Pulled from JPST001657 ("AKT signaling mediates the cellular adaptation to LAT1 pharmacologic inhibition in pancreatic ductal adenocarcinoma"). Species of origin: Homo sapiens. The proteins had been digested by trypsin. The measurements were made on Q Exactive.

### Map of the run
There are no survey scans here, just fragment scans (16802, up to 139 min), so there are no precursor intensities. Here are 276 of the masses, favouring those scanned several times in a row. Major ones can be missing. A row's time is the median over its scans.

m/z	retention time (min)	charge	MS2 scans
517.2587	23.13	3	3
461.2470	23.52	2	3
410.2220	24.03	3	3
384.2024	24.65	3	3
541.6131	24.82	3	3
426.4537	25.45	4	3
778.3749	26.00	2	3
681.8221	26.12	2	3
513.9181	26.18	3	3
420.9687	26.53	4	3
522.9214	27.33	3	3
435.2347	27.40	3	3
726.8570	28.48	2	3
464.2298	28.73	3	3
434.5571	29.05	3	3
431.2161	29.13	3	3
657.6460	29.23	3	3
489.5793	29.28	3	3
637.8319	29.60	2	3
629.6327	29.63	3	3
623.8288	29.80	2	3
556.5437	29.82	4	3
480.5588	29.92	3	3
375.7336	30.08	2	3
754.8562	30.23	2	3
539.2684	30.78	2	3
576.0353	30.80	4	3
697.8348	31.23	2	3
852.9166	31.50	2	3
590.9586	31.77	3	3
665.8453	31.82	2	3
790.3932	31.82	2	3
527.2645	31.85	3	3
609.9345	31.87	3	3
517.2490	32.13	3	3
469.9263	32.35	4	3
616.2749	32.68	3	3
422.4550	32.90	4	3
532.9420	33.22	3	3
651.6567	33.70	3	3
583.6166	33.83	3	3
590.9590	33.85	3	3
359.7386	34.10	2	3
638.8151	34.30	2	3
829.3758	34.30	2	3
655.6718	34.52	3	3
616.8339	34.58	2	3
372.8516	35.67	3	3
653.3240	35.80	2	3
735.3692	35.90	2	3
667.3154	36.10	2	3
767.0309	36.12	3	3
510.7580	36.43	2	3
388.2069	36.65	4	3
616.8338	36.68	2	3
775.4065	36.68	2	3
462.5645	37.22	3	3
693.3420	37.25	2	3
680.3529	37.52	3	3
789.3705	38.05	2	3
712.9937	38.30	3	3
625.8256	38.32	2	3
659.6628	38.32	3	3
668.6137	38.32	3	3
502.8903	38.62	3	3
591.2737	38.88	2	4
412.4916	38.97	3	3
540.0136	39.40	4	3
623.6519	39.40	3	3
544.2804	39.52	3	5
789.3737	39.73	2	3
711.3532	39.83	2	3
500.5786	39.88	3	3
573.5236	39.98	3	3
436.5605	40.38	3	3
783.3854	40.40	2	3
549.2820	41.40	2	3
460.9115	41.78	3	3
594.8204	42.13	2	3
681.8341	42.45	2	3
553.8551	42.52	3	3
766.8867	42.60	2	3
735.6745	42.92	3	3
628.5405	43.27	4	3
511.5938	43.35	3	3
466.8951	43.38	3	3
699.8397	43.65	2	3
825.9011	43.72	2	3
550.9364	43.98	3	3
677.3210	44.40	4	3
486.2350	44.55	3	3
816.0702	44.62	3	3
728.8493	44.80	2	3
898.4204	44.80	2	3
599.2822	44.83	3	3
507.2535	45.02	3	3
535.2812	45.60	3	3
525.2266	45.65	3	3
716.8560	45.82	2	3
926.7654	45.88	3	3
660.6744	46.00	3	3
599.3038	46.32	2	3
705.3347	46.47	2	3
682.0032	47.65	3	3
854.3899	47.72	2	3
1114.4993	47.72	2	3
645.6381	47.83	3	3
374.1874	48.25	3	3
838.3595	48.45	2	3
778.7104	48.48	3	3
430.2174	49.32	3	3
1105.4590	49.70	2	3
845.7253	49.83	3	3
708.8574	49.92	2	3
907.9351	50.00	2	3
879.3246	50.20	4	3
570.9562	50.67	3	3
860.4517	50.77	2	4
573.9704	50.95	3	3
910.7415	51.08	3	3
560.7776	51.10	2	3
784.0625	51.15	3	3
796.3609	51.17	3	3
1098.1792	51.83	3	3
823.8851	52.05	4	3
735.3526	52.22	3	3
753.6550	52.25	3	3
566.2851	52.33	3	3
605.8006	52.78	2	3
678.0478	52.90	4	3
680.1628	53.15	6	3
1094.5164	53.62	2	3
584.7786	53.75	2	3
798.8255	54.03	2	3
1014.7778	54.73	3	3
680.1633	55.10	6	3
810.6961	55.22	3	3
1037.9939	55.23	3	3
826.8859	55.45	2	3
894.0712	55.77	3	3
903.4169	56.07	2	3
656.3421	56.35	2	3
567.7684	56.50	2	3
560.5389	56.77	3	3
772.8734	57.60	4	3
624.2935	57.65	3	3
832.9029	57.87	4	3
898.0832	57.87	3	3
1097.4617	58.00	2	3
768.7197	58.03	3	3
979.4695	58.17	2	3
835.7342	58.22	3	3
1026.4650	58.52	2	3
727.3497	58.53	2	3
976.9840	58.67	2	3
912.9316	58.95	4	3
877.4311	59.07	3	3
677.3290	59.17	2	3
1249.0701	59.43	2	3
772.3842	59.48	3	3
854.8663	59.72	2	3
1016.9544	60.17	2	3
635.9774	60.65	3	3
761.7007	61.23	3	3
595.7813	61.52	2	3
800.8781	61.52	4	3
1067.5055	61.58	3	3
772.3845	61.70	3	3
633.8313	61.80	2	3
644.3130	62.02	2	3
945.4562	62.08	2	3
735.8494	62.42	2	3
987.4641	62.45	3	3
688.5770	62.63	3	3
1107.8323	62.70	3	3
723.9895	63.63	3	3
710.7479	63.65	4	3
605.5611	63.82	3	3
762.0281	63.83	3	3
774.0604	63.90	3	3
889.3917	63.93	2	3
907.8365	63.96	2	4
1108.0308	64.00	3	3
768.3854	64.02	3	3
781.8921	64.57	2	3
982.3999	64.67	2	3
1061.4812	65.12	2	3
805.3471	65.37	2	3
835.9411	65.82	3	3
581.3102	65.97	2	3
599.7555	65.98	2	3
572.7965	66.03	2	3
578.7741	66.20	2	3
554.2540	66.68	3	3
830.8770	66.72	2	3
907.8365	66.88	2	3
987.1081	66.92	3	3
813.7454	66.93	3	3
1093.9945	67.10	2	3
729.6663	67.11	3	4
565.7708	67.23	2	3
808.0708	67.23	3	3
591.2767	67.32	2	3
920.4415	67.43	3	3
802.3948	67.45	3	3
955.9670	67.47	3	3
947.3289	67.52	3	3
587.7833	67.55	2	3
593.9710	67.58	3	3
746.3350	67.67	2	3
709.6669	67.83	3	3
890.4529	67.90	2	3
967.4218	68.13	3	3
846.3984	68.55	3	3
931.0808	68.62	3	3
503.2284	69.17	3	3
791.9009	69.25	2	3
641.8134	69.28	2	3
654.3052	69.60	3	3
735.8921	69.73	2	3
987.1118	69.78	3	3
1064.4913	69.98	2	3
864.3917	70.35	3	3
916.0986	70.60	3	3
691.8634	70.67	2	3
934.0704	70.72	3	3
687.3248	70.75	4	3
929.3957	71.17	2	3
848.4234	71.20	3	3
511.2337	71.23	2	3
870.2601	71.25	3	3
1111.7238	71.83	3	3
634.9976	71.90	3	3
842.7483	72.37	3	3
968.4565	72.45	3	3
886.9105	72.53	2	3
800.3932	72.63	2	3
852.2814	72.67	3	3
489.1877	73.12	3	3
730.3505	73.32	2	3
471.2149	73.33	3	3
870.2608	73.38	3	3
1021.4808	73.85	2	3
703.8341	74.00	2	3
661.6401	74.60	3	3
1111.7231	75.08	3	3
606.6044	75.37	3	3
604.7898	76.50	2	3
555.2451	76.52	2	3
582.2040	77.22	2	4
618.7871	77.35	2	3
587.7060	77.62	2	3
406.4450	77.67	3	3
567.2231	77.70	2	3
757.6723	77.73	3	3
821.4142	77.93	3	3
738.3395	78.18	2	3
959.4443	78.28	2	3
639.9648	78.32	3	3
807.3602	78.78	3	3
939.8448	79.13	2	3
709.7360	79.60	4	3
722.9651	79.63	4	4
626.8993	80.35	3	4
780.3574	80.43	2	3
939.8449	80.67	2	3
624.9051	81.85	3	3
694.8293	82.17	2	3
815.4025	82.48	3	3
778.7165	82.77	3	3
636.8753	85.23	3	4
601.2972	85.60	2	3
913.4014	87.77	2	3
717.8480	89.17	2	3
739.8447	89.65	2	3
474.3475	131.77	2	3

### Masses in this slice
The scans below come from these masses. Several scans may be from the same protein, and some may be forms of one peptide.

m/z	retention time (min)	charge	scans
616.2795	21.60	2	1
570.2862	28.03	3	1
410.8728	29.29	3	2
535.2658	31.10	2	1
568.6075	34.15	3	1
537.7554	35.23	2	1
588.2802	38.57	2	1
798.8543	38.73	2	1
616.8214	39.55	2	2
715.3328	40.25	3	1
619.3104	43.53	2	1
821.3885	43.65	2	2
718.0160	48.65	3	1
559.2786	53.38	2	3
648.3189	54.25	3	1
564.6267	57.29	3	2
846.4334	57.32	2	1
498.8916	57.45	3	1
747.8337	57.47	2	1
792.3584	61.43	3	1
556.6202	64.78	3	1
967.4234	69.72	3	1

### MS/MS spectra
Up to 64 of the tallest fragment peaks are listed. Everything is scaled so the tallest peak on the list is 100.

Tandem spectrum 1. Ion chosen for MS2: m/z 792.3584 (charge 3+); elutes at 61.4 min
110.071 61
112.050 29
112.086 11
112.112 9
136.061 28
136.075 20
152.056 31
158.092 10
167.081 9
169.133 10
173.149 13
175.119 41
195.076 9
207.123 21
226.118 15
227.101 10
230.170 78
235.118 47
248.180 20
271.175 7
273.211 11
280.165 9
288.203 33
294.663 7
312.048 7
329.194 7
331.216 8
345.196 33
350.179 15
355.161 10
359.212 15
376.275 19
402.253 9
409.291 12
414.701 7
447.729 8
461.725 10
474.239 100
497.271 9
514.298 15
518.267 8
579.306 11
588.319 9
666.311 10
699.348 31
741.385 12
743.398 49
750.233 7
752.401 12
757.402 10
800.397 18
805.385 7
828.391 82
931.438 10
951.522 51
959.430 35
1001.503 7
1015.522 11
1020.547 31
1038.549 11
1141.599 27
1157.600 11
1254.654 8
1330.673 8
Assignments: 175.119 = y(1), 288.203 = y(2), 514.298 = y(4), 805.385 = y(7), 1015.522 = y(9), 359.212 = b(1), 474.239 = b(2), 699.348 = b(4), 828.391 = b(5), 959.430 = b(6), 158.092 = y(1)-NH3, 271.175 = y(2)-NH3, 497.271 = y(4)-NH3, 741.385 = y(7)-CH4SO, 951.522 = y(9)-CH4SO, 331.216 = a(1), 800.397 = a(5), 931.438 = a(6), 355.161 = internal PQE, 110.071 = immonium H, 112.086 = immonium R-NH3, 230.170 = intact tag
Putative peptide: [+229.1629]-EDPQEMPHS[+79.9663]PLGSM[+15.9949]PEIR
Est. probability: 0.99
Protein: Sp110 nuclear body protein (SP110, Q9HB58)

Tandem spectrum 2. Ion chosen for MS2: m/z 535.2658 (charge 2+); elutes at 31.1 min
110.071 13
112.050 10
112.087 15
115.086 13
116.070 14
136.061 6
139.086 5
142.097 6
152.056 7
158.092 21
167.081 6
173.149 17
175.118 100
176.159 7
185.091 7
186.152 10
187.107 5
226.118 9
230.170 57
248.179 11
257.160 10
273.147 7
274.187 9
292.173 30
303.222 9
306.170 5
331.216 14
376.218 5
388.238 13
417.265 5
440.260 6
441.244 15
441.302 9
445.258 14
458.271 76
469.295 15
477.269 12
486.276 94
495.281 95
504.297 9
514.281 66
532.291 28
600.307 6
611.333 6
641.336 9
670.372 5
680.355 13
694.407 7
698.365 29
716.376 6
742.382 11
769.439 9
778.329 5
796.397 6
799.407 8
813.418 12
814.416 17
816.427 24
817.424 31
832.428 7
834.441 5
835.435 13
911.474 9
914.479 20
Assignments: 175.118 = y(1), 274.187 = y(2), 458.271 = y(4), 331.216 = b(1), 388.238 = b(2), 445.258 = b(3), 158.092 = y(1)-NH3, 257.160 = y(2)-NH3, 440.260 = y(4)-H2O, 441.244 = y(4)-NH3, 641.336 = y(7)-H3PO4, 514.281 = b(4)-H3PO4, 611.333 = b(5)-H3PO4, 698.365 = b(6)-H3PO4, 778.329 = b(6)-H2O, 303.222 = a(1), 417.265 = a(3), 486.276 = precursor-H3PO4++, 167.081 = internal PS-H2O, 185.091 = internal PS, 187.107 = internal SV, 112.087 = immonium R-NH3, 230.170 = intact tag
Putative peptide: [+229.1629]-TGGS[+79.9663]PSVR
Est. probability: 0.99
Protein: Msx2-interacting protein (SPEN, Q96T58)

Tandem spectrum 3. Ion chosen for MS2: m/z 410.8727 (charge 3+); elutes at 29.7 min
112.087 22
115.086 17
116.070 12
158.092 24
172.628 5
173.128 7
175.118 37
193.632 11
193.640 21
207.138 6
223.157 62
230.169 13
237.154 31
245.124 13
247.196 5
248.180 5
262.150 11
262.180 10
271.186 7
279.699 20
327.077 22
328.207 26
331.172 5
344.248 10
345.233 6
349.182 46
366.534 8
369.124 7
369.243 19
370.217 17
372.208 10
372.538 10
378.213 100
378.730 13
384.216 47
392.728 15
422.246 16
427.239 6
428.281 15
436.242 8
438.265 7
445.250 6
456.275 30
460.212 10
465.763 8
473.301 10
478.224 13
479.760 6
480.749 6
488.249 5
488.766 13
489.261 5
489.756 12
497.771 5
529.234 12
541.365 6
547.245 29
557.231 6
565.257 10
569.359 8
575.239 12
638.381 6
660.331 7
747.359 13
Assignments: 175.118 = y(1), 262.150 = y(2), 349.182 = y(3), 478.224 = y(4), 193.640 = b(1)++, 473.301 = b(2), 237.154 = b(2)++, 158.092 = y(1)-NH3, 245.124 = y(2)-NH3, 331.172 = y(3)-H2O, 460.212 = y(4)-H2O, 547.245 = y(5)-H3PO4, 660.331 = y(6)-H3PO4, 747.359 = y(7)-H3PO4, 456.275 = b(2)-NH3, 569.359 = b(3)-NH3, 328.207 = b(4)-H3PO4++, 392.728 = b(5)-H3PO4++, 436.242 = b(6)-H3PO4++, 479.760 = b(7)-H3PO4++, 378.213 = precursor-H3PO4+++, 112.087 = immonium R-NH3, 230.169 = intact tag
Putative peptide: [+229.1629]-RSIS[+79.9663]ESSR
Est. probability: 0.99
Protein: Pinin (PNN, Q9H307)

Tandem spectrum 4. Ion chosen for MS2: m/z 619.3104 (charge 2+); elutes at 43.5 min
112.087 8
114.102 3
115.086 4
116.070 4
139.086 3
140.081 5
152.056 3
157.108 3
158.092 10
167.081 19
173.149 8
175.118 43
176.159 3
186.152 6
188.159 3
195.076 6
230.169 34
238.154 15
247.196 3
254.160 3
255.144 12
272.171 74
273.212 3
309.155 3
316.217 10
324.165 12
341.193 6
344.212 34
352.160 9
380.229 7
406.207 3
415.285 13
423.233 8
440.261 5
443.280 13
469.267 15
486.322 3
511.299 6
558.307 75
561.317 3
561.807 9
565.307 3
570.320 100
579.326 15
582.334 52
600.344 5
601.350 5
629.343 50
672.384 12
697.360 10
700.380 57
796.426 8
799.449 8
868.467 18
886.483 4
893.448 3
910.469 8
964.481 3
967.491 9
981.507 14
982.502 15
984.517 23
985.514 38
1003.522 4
Assignments: 175.118 = y(1), 272.171 = y(2), 344.212 = b(1), 443.280 = b(2), 558.307 = b(3), 629.343 = b(4), 700.380 = b(5), 799.449 = b(6), 157.108 = y(1)-H2O, 158.092 = y(1)-NH3, 254.160 = y(2)-H2O, 255.144 = y(2)-NH3, 341.193 = y(3)-H3PO4, 440.261 = y(4)-H3PO4, 511.299 = y(5)-H3PO4, 582.334 = y(6)-H3PO4, 697.360 = y(7)-H3PO4, 796.426 = y(8)-H3PO4, 868.467 = b(7)-H3PO4, 316.217 = a(1), 415.285 = a(2), 601.350 = a(4), 672.384 = a(5), 570.320 = precursor-H3PO4++, 112.087 = immonium R-NH3, 230.169 = intact tag
Putative peptide: [+229.1629]-NVDAAVS[+79.9663]PR
Est. probability: 0.99
Protein: Msx2-interacting protein (SPEN, Q96T58)

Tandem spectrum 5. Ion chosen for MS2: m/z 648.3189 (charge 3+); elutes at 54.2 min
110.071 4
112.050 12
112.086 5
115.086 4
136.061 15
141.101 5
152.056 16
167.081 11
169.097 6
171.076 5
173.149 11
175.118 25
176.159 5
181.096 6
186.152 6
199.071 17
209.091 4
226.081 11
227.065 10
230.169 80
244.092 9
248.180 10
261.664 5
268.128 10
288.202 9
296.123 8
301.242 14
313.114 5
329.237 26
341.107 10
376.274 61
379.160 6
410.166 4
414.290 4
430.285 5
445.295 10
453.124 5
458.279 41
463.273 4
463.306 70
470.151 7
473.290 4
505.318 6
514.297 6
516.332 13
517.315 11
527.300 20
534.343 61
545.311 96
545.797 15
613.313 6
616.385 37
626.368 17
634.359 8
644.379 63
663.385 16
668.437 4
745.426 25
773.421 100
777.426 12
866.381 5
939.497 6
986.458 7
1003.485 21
Assignments: 376.274 = y(1), 463.306 = y(2), 534.343 = y(3), 663.385 = y(4), 777.426 = y(5), 329.237 = b(1), 458.279 = b(2), 545.311 = b(3), 644.379 = b(4), 773.421 = b(5), 445.295 = y(2)-H2O, 516.332 = y(3)-H2O, 527.300 = b(3)-H2O, 626.368 = b(4)-H2O, 939.497 = b(7)-H3PO4, 301.242 = a(1), 430.285 = a(2), 517.315 = a(3), 616.385 = a(4), 745.426 = a(5), 226.081 = internal EN-H2O, 244.092 = internal EN, 230.169 = intact tag
Putative peptide: [+229.1629]-VESVEPS[+79.9663]ENEASK[+229.1629]
Est. probability: 0.99
Protein: Pinin (PNN, Q9H307)

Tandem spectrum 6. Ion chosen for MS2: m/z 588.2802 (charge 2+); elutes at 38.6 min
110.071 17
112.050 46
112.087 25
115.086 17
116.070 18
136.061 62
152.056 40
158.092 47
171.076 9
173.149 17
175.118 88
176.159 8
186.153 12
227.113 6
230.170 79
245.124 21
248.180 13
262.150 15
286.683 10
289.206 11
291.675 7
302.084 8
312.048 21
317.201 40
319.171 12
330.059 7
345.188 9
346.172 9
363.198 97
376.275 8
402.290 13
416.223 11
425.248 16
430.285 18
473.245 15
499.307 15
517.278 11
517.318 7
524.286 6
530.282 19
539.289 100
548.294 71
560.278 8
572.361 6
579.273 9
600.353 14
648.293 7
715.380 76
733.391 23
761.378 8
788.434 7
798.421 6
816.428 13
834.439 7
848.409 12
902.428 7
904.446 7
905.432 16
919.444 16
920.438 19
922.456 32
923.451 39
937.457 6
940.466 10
Assignments: 175.118 = y(1), 262.150 = y(2), 363.198 = y(3), 579.273 = y(5), 317.201 = b(1), 430.285 = b(2), 158.092 = y(1)-NH3, 245.124 = y(2)-NH3, 345.188 = y(3)-H2O, 346.172 = y(3)-NH3, 648.293 = y(6)-H3PO4, 761.378 = y(7)-H3PO4, 499.307 = b(3)-H3PO4, 600.353 = b(4)-H3PO4, 715.380 = b(5)-H3PO4, 816.428 = b(6)-H3PO4, 289.206 = a(1), 402.290 = a(2), 539.289 = precursor-H3PO4++, 112.087 = immonium R-NH3, 230.170 = intact tag
Putative peptide: [+229.1629]-SLS[+79.9663]TDTSR
Est. probability: 0.85
Other possibilities: [+229.1629]-SLST[+79.9663]DTSR (0.15)
Protein: Testis-expressed protein 2 (TEX2, Q8IWB9)

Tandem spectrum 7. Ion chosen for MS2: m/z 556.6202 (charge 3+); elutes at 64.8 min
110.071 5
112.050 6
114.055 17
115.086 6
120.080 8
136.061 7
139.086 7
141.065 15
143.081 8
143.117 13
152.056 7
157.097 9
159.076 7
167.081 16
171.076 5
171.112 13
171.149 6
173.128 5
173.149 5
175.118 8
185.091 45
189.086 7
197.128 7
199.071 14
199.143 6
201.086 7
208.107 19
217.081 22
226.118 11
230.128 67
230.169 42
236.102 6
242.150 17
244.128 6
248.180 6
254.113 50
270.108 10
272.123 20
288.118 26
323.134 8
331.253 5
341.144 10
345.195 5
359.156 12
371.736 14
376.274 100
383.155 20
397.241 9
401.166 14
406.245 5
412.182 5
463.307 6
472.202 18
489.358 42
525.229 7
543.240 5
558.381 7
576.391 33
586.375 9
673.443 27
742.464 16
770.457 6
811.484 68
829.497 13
Assignments: 376.274 = y(1), 489.358 = y(2), 576.391 = y(3), 673.443 = y(4), 114.055 = b(1), 185.091 = b(2), 272.123 = b(3), 401.166 = b(4), 472.202 = b(5), 543.240 = b(6), 558.381 = y(3)-H2O, 742.464 = y(5)-H3PO4, 371.736 = y(5)-H3PO4++, 829.497 = y(6)-H3PO4, 167.081 = b(2)-H2O, 254.113 = b(3)-H2O, 383.155 = b(4)-H2O, 525.229 = b(6)-H2O, 157.097 = a(2), 244.128 = a(3), 115.086 = internal AA-CO, 141.065 = internal AS-H2O, 143.081 = internal AA, 143.117 = internal AV-CO, 159.076 = internal AS, 171.112 = internal AV, 171.149 = internal VV-CO, 189.086 = internal SE-CO, 199.071 = internal SE-H2O, 199.143 = internal VV, 201.086 = internal EA, 217.081 = internal SE, 242.150 = internal AAV, 270.108 = internal ASE-H2O, 288.118 = internal ASE, 359.156 = internal ASEA, 230.169 = intact tag
Putative peptide: [+42.0106]-AASEAAVVSS[+79.9663]PSLK[+229.1629]
Est. probability: 0.98
Protein: Pseudouridylate synthase TRUB1 (TRUB1, Q8WWH5)

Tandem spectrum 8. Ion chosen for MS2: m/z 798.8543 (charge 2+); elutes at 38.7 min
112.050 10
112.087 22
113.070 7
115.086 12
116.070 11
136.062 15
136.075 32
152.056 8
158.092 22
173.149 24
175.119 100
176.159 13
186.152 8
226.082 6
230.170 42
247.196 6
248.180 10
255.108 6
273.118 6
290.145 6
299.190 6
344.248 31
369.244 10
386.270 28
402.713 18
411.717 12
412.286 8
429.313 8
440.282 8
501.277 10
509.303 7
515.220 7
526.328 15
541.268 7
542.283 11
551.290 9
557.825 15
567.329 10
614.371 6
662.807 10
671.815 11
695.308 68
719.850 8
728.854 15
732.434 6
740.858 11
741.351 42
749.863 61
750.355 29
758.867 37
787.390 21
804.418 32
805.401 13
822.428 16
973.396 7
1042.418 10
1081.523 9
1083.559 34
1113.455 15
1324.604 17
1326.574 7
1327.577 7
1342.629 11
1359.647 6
Assignments: 175.119 = y(1), 290.145 = y(2), 695.308 = y(5), 973.396 = y(7), 386.270 = b(1), 158.092 = y(1)-NH3, 273.118 = y(2)-NH3, 515.220 = y(4)-NH3, 1042.418 = y(8)-H3PO4, 1113.455 = y(9)-H3PO4, 440.282 = b(2)-NH3, 526.328 = b(3)-H3PO4, 804.418 = b(5)-H3PO4, 402.713 = b(5)-H3PO4++, 1081.523 = b(7)-H3PO4, 541.268 = b(7)-H3PO4++, 1324.604 = b(9)-H3PO4, 662.807 = b(9)-H3PO4++, 429.313 = a(2), 749.863 = precursor-H3PO4++, 112.087 = immonium R-NH3, 136.075 = immonium Y, 230.170 = intact tag
Putative peptide: [+229.1629]-RAS[+79.9663]YDYNQDR
Est. probability: 0.99
Protein: Msx2-interacting protein (SPEN, Q96T58)

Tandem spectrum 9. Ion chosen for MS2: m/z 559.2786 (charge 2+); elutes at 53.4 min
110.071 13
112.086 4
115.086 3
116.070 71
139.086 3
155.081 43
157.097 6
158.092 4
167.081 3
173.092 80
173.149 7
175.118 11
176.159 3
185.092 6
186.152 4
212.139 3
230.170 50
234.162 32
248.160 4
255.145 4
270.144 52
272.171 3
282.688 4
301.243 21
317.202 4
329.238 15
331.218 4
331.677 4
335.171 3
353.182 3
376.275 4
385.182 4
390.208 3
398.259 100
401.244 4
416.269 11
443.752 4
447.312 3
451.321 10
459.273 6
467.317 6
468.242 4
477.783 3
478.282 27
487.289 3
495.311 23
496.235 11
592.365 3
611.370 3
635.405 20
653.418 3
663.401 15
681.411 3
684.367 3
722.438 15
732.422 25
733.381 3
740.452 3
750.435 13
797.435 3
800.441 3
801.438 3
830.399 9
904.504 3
Assignments: 116.070 = y(1), 173.092 = y(2), 270.144 = y(3), 329.238 = b(1), 496.235 = b(2), 155.081 = y(2)-H2O, 398.259 = b(2)-H3PO4, 495.311 = b(3)-H3PO4, 592.365 = b(4)-H3PO4, 663.401 = b(5)-H3PO4, 750.435 = b(6)-H3PO4, 830.399 = b(6)-H2O, 904.504 = b(8)-H3PO4, 301.243 = a(1), 468.242 = a(2), 157.097 = internal SP-CO, 167.081 = internal SP-H2O, 185.092 = internal SP, 353.182 = internal PPAS, 230.170 = intact tag
Putative peptide: [+229.1629]-VS[+79.9663]PPASPGP
Est. probability: 0.99
Protein: Cyanocobalamin reductase / alkylcobalamin dealkylase (MMACHC, Q9Y4U1)

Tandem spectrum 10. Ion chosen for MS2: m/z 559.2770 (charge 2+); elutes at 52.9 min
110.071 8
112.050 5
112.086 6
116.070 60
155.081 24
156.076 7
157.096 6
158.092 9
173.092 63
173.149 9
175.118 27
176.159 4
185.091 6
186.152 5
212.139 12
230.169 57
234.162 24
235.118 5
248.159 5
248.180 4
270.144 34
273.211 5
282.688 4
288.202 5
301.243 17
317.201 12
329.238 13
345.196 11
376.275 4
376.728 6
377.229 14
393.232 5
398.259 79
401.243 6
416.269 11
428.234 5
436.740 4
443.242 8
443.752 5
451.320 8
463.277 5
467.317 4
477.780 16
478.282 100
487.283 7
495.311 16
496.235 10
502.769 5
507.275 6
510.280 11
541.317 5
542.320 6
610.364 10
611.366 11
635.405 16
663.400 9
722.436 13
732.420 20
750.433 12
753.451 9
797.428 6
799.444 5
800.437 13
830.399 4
The same precursor as scan 9. The peaks in common include that scan's b(1), b(2), y(1), y(2) and y(3).
Assignments: 116.070 = y(1), 173.092 = y(2), 270.144 = y(3), 329.238 = b(1), 496.235 = b(2), 155.081 = y(2)-H2O, 398.259 = b(2)-H3PO4, 495.311 = b(3)-H3PO4, 663.400 = b(5)-H3PO4, 750.433 = b(6)-H3PO4, 830.399 = b(6)-H2O, 301.243 = a(1), 230.169 = intact tag
Putative peptide: [+229.1629]-VS[+79.9663]PPASPGP
Est. probability: 0.95
Protein: Cyanocobalamin reductase / alkylcobalamin dealkylase (MMACHC, Q9Y4U1)

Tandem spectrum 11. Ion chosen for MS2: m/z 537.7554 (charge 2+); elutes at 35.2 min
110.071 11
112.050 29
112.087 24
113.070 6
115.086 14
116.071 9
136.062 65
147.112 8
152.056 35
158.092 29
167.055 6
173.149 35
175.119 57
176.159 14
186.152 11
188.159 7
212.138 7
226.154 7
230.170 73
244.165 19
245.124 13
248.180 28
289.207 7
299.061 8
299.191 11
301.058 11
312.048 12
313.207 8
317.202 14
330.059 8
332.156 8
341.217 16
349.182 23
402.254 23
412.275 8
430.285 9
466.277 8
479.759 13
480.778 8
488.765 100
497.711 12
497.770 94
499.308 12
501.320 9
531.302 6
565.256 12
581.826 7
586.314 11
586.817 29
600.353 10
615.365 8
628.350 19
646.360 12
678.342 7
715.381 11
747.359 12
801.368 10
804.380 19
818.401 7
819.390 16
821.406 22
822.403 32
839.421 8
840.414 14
Assignments: 175.119 = y(1), 349.182 = y(3), 565.256 = y(5), 678.342 = y(6), 158.092 = y(1)-NH3, 245.124 = y(2)-NH3, 332.156 = y(3)-NH3, 412.275 = b(2)-H3PO4, 499.308 = b(3)-H3PO4, 628.350 = b(4)-H3PO4, 715.381 = b(5)-H3PO4, 488.765 = precursor-H3PO4++, 112.087 = immonium R-NH3, 230.170 = intact tag
Putative peptide: [+229.1629]-S[+79.9663]ISESSR
Est. probability: 0.70
Other possibilities: [+229.1629]-SIS[+79.9663]ESSR (0.25)
Protein: Pinin (PNN, Q9H307) (or a close relative)

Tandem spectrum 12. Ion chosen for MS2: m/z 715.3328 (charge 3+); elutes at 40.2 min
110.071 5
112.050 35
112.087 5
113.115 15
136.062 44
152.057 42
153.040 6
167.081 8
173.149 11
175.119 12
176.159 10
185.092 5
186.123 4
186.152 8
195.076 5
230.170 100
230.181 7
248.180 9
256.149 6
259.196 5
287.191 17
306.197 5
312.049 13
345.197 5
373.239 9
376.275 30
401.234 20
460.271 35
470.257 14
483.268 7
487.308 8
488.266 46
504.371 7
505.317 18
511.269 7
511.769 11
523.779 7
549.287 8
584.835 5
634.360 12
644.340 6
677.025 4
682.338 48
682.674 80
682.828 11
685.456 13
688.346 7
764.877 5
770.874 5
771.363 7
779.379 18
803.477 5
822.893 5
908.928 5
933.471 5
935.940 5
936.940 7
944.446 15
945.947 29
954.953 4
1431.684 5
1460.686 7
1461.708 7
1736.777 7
Assignments: 376.275 = y(1), 505.317 = y(2), 634.360 = y(3), 511.269 = y(6)++, 287.191 = b(1), 401.234 = b(2), 488.266 = b(3), 487.308 = y(2)-H2O, 933.471 = y(5)-NH3, 1460.686 = y(11)-H3PO4, 779.379 = y(12)-H3PO4++, 822.893 = y(13)-H3PO4++, 470.257 = b(3)-H2O, 259.196 = a(1), 373.239 = a(2), 460.271 = a(3), 682.338 = precursor-H3PO4+++, 112.087 = immonium R-NH3, 230.170 = intact tag, 511.769 = y(6)++ 13C, 682.674 = precursor-H3PO4+++ 13C
Putative peptide: [+229.1629]-GNSPPSS[+79.9663]GEAC[+57.0215]REEK[+229.1629] with an M+1 precursor
Est. probability: 0.50
Other possibilities: [+229.1629]-GNSPPS[+79.9663]SGEAC[+57.0215]REEK[+229.1629] with an M+1 precursor (0.45)
Protein: N-alpha-acetyltransferase 10 (NAA10, P41227)

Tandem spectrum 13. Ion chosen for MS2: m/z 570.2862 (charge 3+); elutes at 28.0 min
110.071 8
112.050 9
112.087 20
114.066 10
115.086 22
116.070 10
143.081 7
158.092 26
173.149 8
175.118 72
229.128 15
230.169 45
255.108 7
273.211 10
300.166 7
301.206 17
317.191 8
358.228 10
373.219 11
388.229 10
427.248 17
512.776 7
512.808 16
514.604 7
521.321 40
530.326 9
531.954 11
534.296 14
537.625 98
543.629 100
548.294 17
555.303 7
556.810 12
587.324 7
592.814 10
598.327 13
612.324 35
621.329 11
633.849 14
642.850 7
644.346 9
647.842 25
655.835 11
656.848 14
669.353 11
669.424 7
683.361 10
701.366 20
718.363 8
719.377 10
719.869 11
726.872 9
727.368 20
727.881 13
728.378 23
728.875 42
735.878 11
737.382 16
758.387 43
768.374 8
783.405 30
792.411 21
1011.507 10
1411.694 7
Assignments: 175.118 = y(1), 317.191 = y(3), 587.324 = y(6), 644.346 = y(7), 158.092 = y(1)-NH3, 229.128 = y(2)-NH3, 300.166 = y(3)-NH3, 1011.507 = y(11)-H2O, 112.087 = immonium R-NH3
Putative peptide: [+42.0106]-ASPEPRRGGDGAAQAAR
Est. probability: 0.65
Protein: Syncoilin (SYNC, Q9H7C4), if the peptide is right

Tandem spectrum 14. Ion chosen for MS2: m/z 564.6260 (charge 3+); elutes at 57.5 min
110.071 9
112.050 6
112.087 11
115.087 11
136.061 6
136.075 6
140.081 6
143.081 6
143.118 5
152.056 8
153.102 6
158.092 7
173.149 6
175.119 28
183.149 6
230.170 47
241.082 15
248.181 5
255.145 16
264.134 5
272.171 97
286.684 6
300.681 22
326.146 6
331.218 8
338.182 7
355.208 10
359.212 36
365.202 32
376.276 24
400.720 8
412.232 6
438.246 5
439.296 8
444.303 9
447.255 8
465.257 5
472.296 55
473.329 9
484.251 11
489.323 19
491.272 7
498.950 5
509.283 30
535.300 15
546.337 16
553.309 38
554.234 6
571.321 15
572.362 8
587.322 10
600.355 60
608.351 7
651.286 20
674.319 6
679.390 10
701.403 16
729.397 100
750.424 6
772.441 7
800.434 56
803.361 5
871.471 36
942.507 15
Assignments: 175.119 = y(1), 272.171 = y(2), 554.234 = y(4), 651.286 = y(5), 326.146 = y(5)++, 359.212 = b(1), 472.296 = b(2), 600.355 = b(3), 729.397 = b(4), 800.434 = b(5), 871.471 = b(6), 942.507 = b(7), 158.092 = y(1)-NH3, 255.145 = y(2)-NH3, 355.208 = y(3)-H3PO4, 553.309 = y(5)-H3PO4, 331.218 = a(1), 444.303 = a(2), 572.362 = a(3), 701.403 = a(4), 772.441 = a(5), 115.087 = internal AA-CO, 143.081 = internal AA, 112.087 = immonium R-NH3, 230.170 = intact tag
Putative peptide: [+229.1629]-ELQEAAAVPTT[+79.9663]PR
Est. probability: 0.95
Protein: Msx2-interacting protein (SPEN, Q96T58)

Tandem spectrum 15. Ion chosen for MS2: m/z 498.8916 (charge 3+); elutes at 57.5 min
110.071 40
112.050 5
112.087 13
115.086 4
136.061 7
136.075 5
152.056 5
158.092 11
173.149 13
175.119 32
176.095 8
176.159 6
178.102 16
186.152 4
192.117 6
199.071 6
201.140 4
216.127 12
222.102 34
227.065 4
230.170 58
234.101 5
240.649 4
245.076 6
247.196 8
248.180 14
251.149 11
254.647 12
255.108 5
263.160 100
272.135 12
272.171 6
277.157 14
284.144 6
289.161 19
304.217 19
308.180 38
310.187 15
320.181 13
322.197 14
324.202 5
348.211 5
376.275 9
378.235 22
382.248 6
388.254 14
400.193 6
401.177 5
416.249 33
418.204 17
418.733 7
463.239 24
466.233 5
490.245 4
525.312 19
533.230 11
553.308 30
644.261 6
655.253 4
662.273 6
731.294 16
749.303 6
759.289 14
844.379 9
Assignments: 175.119 = y(1), 289.161 = y(2), 418.204 = y(3), 533.230 = y(4), 662.273 = y(5), 416.249 = b(1), 553.308 = b(2), 277.157 = b(2)++, 158.092 = y(1)-NH3, 272.135 = y(2)-NH3, 400.193 = y(3)-H2O, 401.177 = y(3)-NH3, 644.261 = y(5)-H2O, 731.294 = y(6)-H3PO4, 844.379 = y(7)-H3PO4, 490.245 = b(6)-H3PO4++, 388.254 = a(1), 525.312 = a(2), 466.233 = precursor-H3PO4+++, 110.071 = immonium H, 112.087 = immonium R-NH3, 230.170 = intact tag
Putative peptide: [+229.1629]-WHLS[+79.9663]EDENR
Est. probability: 0.99
Protein: Zinc finger and BTB domain-containing protein 8A (ZBTB8A, Q96BR9)

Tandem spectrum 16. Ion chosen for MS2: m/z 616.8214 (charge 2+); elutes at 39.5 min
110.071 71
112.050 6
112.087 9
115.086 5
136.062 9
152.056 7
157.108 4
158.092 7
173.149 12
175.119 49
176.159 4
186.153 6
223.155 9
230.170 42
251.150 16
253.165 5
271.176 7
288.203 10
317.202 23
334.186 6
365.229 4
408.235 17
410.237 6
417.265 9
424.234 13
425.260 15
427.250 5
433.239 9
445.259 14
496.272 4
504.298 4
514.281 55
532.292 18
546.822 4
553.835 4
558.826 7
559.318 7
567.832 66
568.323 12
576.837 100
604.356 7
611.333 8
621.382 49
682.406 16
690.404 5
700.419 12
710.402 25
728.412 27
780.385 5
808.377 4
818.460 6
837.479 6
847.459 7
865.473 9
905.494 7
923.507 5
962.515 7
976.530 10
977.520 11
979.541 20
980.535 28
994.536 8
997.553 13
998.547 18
Assignments: 175.119 = y(1), 288.203 = y(2), 425.260 = y(3), 621.382 = y(5), 317.202 = b(1), 445.259 = b(2), 808.377 = b(5), 157.108 = y(1)-H2O, 158.092 = y(1)-NH3, 271.176 = y(2)-NH3, 408.235 = y(3)-NH3, 604.356 = y(5)-NH3, 690.404 = y(6)-H3PO4, 818.460 = y(7)-H3PO4, 427.250 = b(2)-H2O, 514.281 = b(3)-H3PO4, 611.333 = b(4)-H3PO4, 710.402 = b(5)-H3PO4, 847.459 = b(6)-H3PO4, 424.234 = b(6)-H3PO4++, 417.265 = a(2), 780.385 = a(5), 567.832 = precursor-H3PO4++, 223.155 = internal HL-CO, 251.150 = internal HL, 334.186 = internal PVH, 110.071 = immonium H, 112.087 = immonium R-NH3, 230.170 = intact tag
Putative peptide: [+229.1629]-SQS[+79.9663]PVHLR
Est. probability: 0.99
Protein: Msx2-interacting protein (SPEN, Q96T58)

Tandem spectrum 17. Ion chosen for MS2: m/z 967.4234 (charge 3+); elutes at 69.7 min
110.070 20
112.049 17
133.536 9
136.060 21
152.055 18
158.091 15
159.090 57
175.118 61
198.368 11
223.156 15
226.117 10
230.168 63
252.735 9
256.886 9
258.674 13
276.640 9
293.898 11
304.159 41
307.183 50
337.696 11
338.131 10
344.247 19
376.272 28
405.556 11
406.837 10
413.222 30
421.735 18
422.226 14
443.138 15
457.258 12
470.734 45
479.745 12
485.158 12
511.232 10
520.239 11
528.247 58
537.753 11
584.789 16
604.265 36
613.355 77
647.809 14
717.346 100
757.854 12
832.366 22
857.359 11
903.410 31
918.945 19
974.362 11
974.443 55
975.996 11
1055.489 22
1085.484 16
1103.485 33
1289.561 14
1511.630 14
Assignments: 175.118 = y(1), 304.159 = y(2), 604.265 = y(5), 717.346 = y(6), 832.366 = y(7), 903.410 = y(8), 974.443 = y(9), 1103.485 = y(10), 1289.561 = y(11), 158.091 = y(1)-NH3, 1085.484 = y(10)-H2O, 613.355 = b(4)-H3PO4, 307.183 = b(4)-H3PO4++, 413.222 = b(6)-H3PO4++, 470.734 = b(7)-H3PO4++, 1055.489 = b(8)-H3PO4, 528.247 = b(8)-H3PO4++, 584.789 = b(9)-H3PO4++, 443.138 = internal PDDD, 159.090 = immonium W, 230.168 = intact tag
Putative peptide: [+229.1629]-RSAS[+79.9663]PDDDLGSSNWEAADLGNEER
Est. probability: 0.90
Other possibilities: [+229.1629]-RS[+79.9663]ASPDDDLGSSNWEAADLGNEER (0.05)
Protein: Small acidic protein (SMAP, O00193)

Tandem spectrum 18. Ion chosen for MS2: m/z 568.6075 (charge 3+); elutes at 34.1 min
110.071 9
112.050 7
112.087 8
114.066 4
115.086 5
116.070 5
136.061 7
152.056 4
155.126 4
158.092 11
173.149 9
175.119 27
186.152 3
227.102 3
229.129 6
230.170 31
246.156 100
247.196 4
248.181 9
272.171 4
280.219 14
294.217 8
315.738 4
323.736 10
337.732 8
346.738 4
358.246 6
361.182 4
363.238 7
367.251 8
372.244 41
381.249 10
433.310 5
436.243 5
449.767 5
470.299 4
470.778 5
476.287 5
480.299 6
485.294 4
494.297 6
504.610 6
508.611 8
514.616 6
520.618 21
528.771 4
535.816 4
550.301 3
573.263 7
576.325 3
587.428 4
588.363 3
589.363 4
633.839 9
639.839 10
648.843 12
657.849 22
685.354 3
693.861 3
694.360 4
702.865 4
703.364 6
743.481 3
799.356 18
Assignments: 175.119 = y(1), 246.156 = y(2), 361.182 = y(3), 587.428 = b(1), 294.217 = b(1)++, 337.732 = b(2)++, 158.092 = y(1)-NH3, 229.129 = y(2)-NH3, 573.263 = y(5)-CH4SO, 799.356 = y(7)-CH4SO, 743.481 = b(3)-H3PO4, 372.244 = b(3)-H3PO4++, 485.294 = b(5)-H3PO4++, 112.087 = immonium R-NH3, 230.170 = intact tag
Putative peptide: [+229.1629]-K[+229.1629]SS[+79.9663]PEM[+15.9949]EDAR
Est. probability: 0.95
Protein: Msx2-interacting protein (SPEN, Q96T58)

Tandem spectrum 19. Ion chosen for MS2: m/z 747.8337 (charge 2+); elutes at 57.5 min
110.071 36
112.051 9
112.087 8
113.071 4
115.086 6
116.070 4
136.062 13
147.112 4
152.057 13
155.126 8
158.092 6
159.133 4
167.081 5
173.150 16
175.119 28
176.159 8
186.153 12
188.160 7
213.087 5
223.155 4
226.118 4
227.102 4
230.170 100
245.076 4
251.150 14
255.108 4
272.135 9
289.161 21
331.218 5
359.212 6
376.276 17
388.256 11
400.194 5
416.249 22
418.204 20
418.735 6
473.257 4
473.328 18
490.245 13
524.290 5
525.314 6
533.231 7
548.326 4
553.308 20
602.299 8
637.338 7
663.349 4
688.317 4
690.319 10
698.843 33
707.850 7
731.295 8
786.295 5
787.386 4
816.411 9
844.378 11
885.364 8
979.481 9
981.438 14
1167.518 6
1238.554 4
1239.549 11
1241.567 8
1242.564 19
The same neutral mass as scan 15, in a different charge state and at about the same time. Recurring here: scan 15's b(1), b(2), y(1), y(2), y(3) and y(4).
Assignments: 175.119 = y(1), 289.161 = y(2), 418.204 = y(3), 533.231 = y(4), 416.249 = b(1), 553.308 = b(2), 158.092 = y(1)-NH3, 272.135 = y(2)-NH3, 400.194 = y(3)-H2O, 731.295 = y(6)-H3PO4, 844.378 = y(7)-H3PO4, 981.438 = y(8)-H3PO4, 979.481 = b(6)-H3PO4, 490.245 = b(6)-H3PO4++, 388.256 = a(1), 525.314 = a(2), 698.843 = precursor-H3PO4++, 110.071 = immonium H, 112.087 = immonium R-NH3, 230.170 = intact tag
Putative peptide: [+229.1629]-WHLS[+79.9663]EDENR
Est. probability: 0.99
Protein: Zinc finger and BTB domain-containing protein 8A (ZBTB8A, Q96BR9)

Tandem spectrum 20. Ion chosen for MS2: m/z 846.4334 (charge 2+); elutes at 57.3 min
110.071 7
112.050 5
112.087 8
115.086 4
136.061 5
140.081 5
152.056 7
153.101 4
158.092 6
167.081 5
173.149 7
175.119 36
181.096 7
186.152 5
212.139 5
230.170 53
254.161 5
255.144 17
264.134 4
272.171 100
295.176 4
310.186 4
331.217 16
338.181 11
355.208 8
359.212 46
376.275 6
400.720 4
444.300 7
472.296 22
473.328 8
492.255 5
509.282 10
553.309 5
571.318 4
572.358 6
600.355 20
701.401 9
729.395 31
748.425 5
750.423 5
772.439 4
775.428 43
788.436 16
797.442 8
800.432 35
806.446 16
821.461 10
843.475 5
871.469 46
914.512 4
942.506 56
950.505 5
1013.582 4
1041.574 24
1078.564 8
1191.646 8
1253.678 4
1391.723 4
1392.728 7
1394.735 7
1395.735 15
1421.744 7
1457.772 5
Same neutral mass as scan 14, in a different charge state and at about the same time. The peaks in common include that scan's b(2), b(3), b(4), b(5), b(6), b(7), y(1) and y(2).
Assignments: 175.119 = y(1), 272.171 = y(2), 359.212 = b(1), 472.296 = b(2), 600.355 = b(3), 729.395 = b(4), 800.432 = b(5), 871.469 = b(6), 942.506 = b(7), 1041.574 = b(8), 158.092 = y(1)-NH3, 254.161 = y(2)-H2O, 255.144 = y(2)-NH3, 355.208 = y(3)-H3PO4, 553.309 = y(5)-H3PO4, 331.217 = a(1), 444.300 = a(2), 572.358 = a(3), 701.401 = a(4), 772.439 = a(5), 843.475 = a(6), 914.512 = a(7), 1013.582 = a(8), 797.442 = precursor-H3PO4++, 112.087 = immonium R-NH3, 230.170 = intact tag
Putative peptide: [+229.1629]-ELQEAAAVPTT[+79.9663]PR
Est. probability: 0.95
Protein: Msx2-interacting protein (SPEN, Q96T58)

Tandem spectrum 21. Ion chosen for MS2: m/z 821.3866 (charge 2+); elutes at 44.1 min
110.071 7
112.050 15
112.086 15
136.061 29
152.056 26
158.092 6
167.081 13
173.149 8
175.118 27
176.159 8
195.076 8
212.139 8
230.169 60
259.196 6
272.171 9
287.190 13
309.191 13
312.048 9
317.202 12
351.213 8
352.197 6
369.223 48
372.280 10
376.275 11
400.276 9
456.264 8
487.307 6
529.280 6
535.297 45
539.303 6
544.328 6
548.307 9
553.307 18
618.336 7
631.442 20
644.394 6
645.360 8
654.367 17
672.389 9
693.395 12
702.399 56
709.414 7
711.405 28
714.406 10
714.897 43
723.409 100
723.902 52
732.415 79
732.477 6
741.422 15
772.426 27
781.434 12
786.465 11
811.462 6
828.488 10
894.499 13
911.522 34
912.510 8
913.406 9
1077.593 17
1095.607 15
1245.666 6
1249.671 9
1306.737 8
Assignments: 175.118 = y(1), 272.171 = y(2), 369.223 = y(3), 287.190 = b(1), 400.276 = b(2), 487.307 = b(3), 544.328 = b(4), 672.389 = b(5), 828.488 = b(6), 158.092 = y(1)-NH3, 351.213 = y(3)-H2O, 352.197 = y(3)-NH3, 535.297 = y(5)-H3PO4, 811.462 = b(6)-NH3, 911.522 = b(7)-H3PO4, 456.264 = b(7)-H3PO4++, 259.196 = a(1), 372.280 = a(2), 644.394 = a(5), 112.086 = immonium R-NH3, 230.169 = intact tag
Putative peptide: [+229.1629]-GLSGQRT[+79.9663]PS[+79.9663]PPR
Est. probability: 0.99
Protein: Rootletin (CROCC, Q5TZA2)

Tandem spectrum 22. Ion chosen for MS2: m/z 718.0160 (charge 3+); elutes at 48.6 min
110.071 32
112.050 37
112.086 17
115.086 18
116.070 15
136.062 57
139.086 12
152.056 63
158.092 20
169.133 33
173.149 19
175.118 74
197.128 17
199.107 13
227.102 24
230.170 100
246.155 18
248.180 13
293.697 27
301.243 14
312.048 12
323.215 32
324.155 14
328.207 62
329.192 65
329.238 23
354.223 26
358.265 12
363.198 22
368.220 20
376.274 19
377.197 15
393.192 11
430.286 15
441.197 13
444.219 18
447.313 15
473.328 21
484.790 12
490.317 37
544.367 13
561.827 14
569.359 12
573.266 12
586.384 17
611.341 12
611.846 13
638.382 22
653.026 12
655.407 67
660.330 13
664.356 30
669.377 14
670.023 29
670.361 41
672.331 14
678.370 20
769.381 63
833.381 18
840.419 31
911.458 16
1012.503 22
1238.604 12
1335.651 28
Assignments: 175.118 = y(1), 246.155 = y(2), 393.192 = y(3), 833.381 = y(7), 329.238 = b(1), 430.286 = b(2), 586.384 = b(3), 293.697 = b(3)++, 377.197 = b(4)++, 660.330 = b(10)++, 158.092 = y(1)-NH3, 329.192 = y(3)-CH4SO, 444.219 = y(4)-CH4SO, 573.266 = y(5)-CH4SO, 672.331 = y(6)-CH4SO, 769.381 = y(7)-CH4SO, 840.419 = y(8)-CH4SO, 911.458 = y(9)-CH4SO, 1012.503 = y(10)-CH4SO, 1238.604 = y(12)-CH4SO, 1335.651 = y(13)-CH4SO, 569.359 = b(3)-NH3, 655.407 = b(4)-H3PO4, 328.207 = b(4)-H3PO4++, 611.341 = b(10)-H3PO4++, 301.243 = a(1), 324.155 = internal PPE, 441.197 = internal PVED, 112.086 = immonium R-NH3, 230.170 = intact tag, 611.846 = b(10)-H3PO4++ 13C
Putative peptide: [+229.1629]-VTRS[+79.9663]PPETAAPVEDM[+15.9949]AR
Est. probability: 0.99
Protein: Bargin (BARGIN, Q6ZT62) (or a close relative)

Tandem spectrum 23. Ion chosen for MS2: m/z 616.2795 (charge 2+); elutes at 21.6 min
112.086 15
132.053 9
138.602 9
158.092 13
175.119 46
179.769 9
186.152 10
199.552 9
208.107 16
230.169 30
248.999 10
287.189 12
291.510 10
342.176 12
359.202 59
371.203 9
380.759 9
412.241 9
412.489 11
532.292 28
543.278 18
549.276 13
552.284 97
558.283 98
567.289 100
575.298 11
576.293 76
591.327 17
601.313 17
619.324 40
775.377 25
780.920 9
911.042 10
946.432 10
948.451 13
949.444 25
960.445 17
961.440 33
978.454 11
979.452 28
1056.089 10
Assignments: 175.119 = y(1), 359.202 = y(3), 287.189 = b(1), 532.292 = b(4), 619.324 = b(5), 158.092 = y(1)-NH3, 342.176 = y(3)-NH3, 601.313 = b(5)-H2O, 775.377 = b(7)-H3PO4, 591.327 = a(5), 567.289 = precursor-H3PO4++, 112.086 = immonium R-NH3, 230.169 = intact tag
Putative peptide: [+229.1629]-GGSTSSS[+79.9663]PSR
Est. probability: 0.85
Other possibilities: [+229.1629]-GGSTS[+79.9663]SSPSR (0.10)
Protein: Delta(14)-sterol reductase LBR (LBR, Q14739)

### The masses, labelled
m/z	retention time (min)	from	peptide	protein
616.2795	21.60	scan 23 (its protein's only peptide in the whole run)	[+229.1629]-GGSTSSS[+79.9663]PSR (site uncertain)	LBR (rests on one peptide)
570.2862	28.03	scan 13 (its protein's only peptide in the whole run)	[+42.0106]-ASPEPRRGGDGAAQAAR (uncertain)	SYNC, if the peptide is right (rests on one peptide)
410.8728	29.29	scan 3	[+229.1629]-RSIS[+79.9663]ESSR	PNN
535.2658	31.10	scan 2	[+229.1629]-TGGS[+79.9663]PSVR	SPEN
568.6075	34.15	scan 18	[+229.1629]-K[+229.1629]SS[+79.9663]PEM[+15.9949]EDAR	SPEN
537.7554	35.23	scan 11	[+229.1629]-S[+79.9663]ISESSR (site uncertain)	PNN (or a close relative)
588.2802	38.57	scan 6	[+229.1629]-SLS[+79.9663]TDTSR (site uncertain)	TEX2
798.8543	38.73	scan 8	[+229.1629]-RAS[+79.9663]YDYNQDR	SPEN
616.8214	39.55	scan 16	[+229.1629]-SQS[+79.9663]PVHLR	SPEN
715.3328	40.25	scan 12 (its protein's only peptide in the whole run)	[+229.1629]-GNSPPSS[+79.9663]GEAC[+57.0215]REEK[+229.1629] with an M+1 precursor (site uncertain)	NAA10 (rests on one peptide)
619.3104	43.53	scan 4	[+229.1629]-NVDAAVS[+79.9663]PR	SPEN
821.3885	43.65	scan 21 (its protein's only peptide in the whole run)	[+229.1629]-GLSGQRT[+79.9663]PS[+79.9663]PPR	CROCC (rests on one peptide)
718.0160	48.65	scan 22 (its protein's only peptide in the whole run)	[+229.1629]-VTRS[+79.9663]PPETAAPVEDM[+15.9949]AR	BARGIN (or a close relative) (rests on one peptide)
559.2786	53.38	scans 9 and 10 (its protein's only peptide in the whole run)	[+229.1629]-VS[+79.9663]PPASPGP	MMACHC (rests on one peptide)
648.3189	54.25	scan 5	[+229.1629]-VESVEPS[+79.9663]ENEASK[+229.1629]	PNN
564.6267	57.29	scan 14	[+229.1629]-ELQEAAAVPTT[+79.9663]PR	SPEN
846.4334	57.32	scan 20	[+229.1629]-ELQEAAAVPTT[+79.9663]PR	SPEN
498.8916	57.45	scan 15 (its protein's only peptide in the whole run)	[+229.1629]-WHLS[+79.9663]EDENR	ZBTB8A (rests on one peptide)
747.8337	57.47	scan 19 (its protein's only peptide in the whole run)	[+229.1629]-WHLS[+79.9663]EDENR	ZBTB8A (rests on one peptide)
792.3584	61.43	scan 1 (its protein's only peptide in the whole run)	[+229.1629]-EDPQEMPHS[+79.9663]PLGSM[+15.9949]PEIR	SP110 (rests on one peptide)
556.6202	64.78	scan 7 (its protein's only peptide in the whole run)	[+42.0106]-AASEAAVVSS[+79.9663]PSLK[+229.1629]	TRUB1 (rests on one peptide)
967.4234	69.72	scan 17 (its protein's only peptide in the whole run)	[+229.1629]-RSAS[+79.9663]PDDDLGSSNWEAADLGNEER (site uncertain)	SMAP (rests on one peptide)

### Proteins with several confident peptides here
- Scans 2, 4, 8, 14, 16, 18 and 20: 6 peptides of Msx2-interacting protein (SPEN, Q96T58). These scans cover residues 621-630, 725-732, 1004-1013, 1258-1265, 1937-1949 and 2095-2103 of its 3664 residues.
- Scans 3, 5 and 11: 3 peptides of Pinin (PNN, Q9H307). These scans cover residues 411-423 and 689-696 of its 717 residues. 1 of the peptides could also come from a close relative.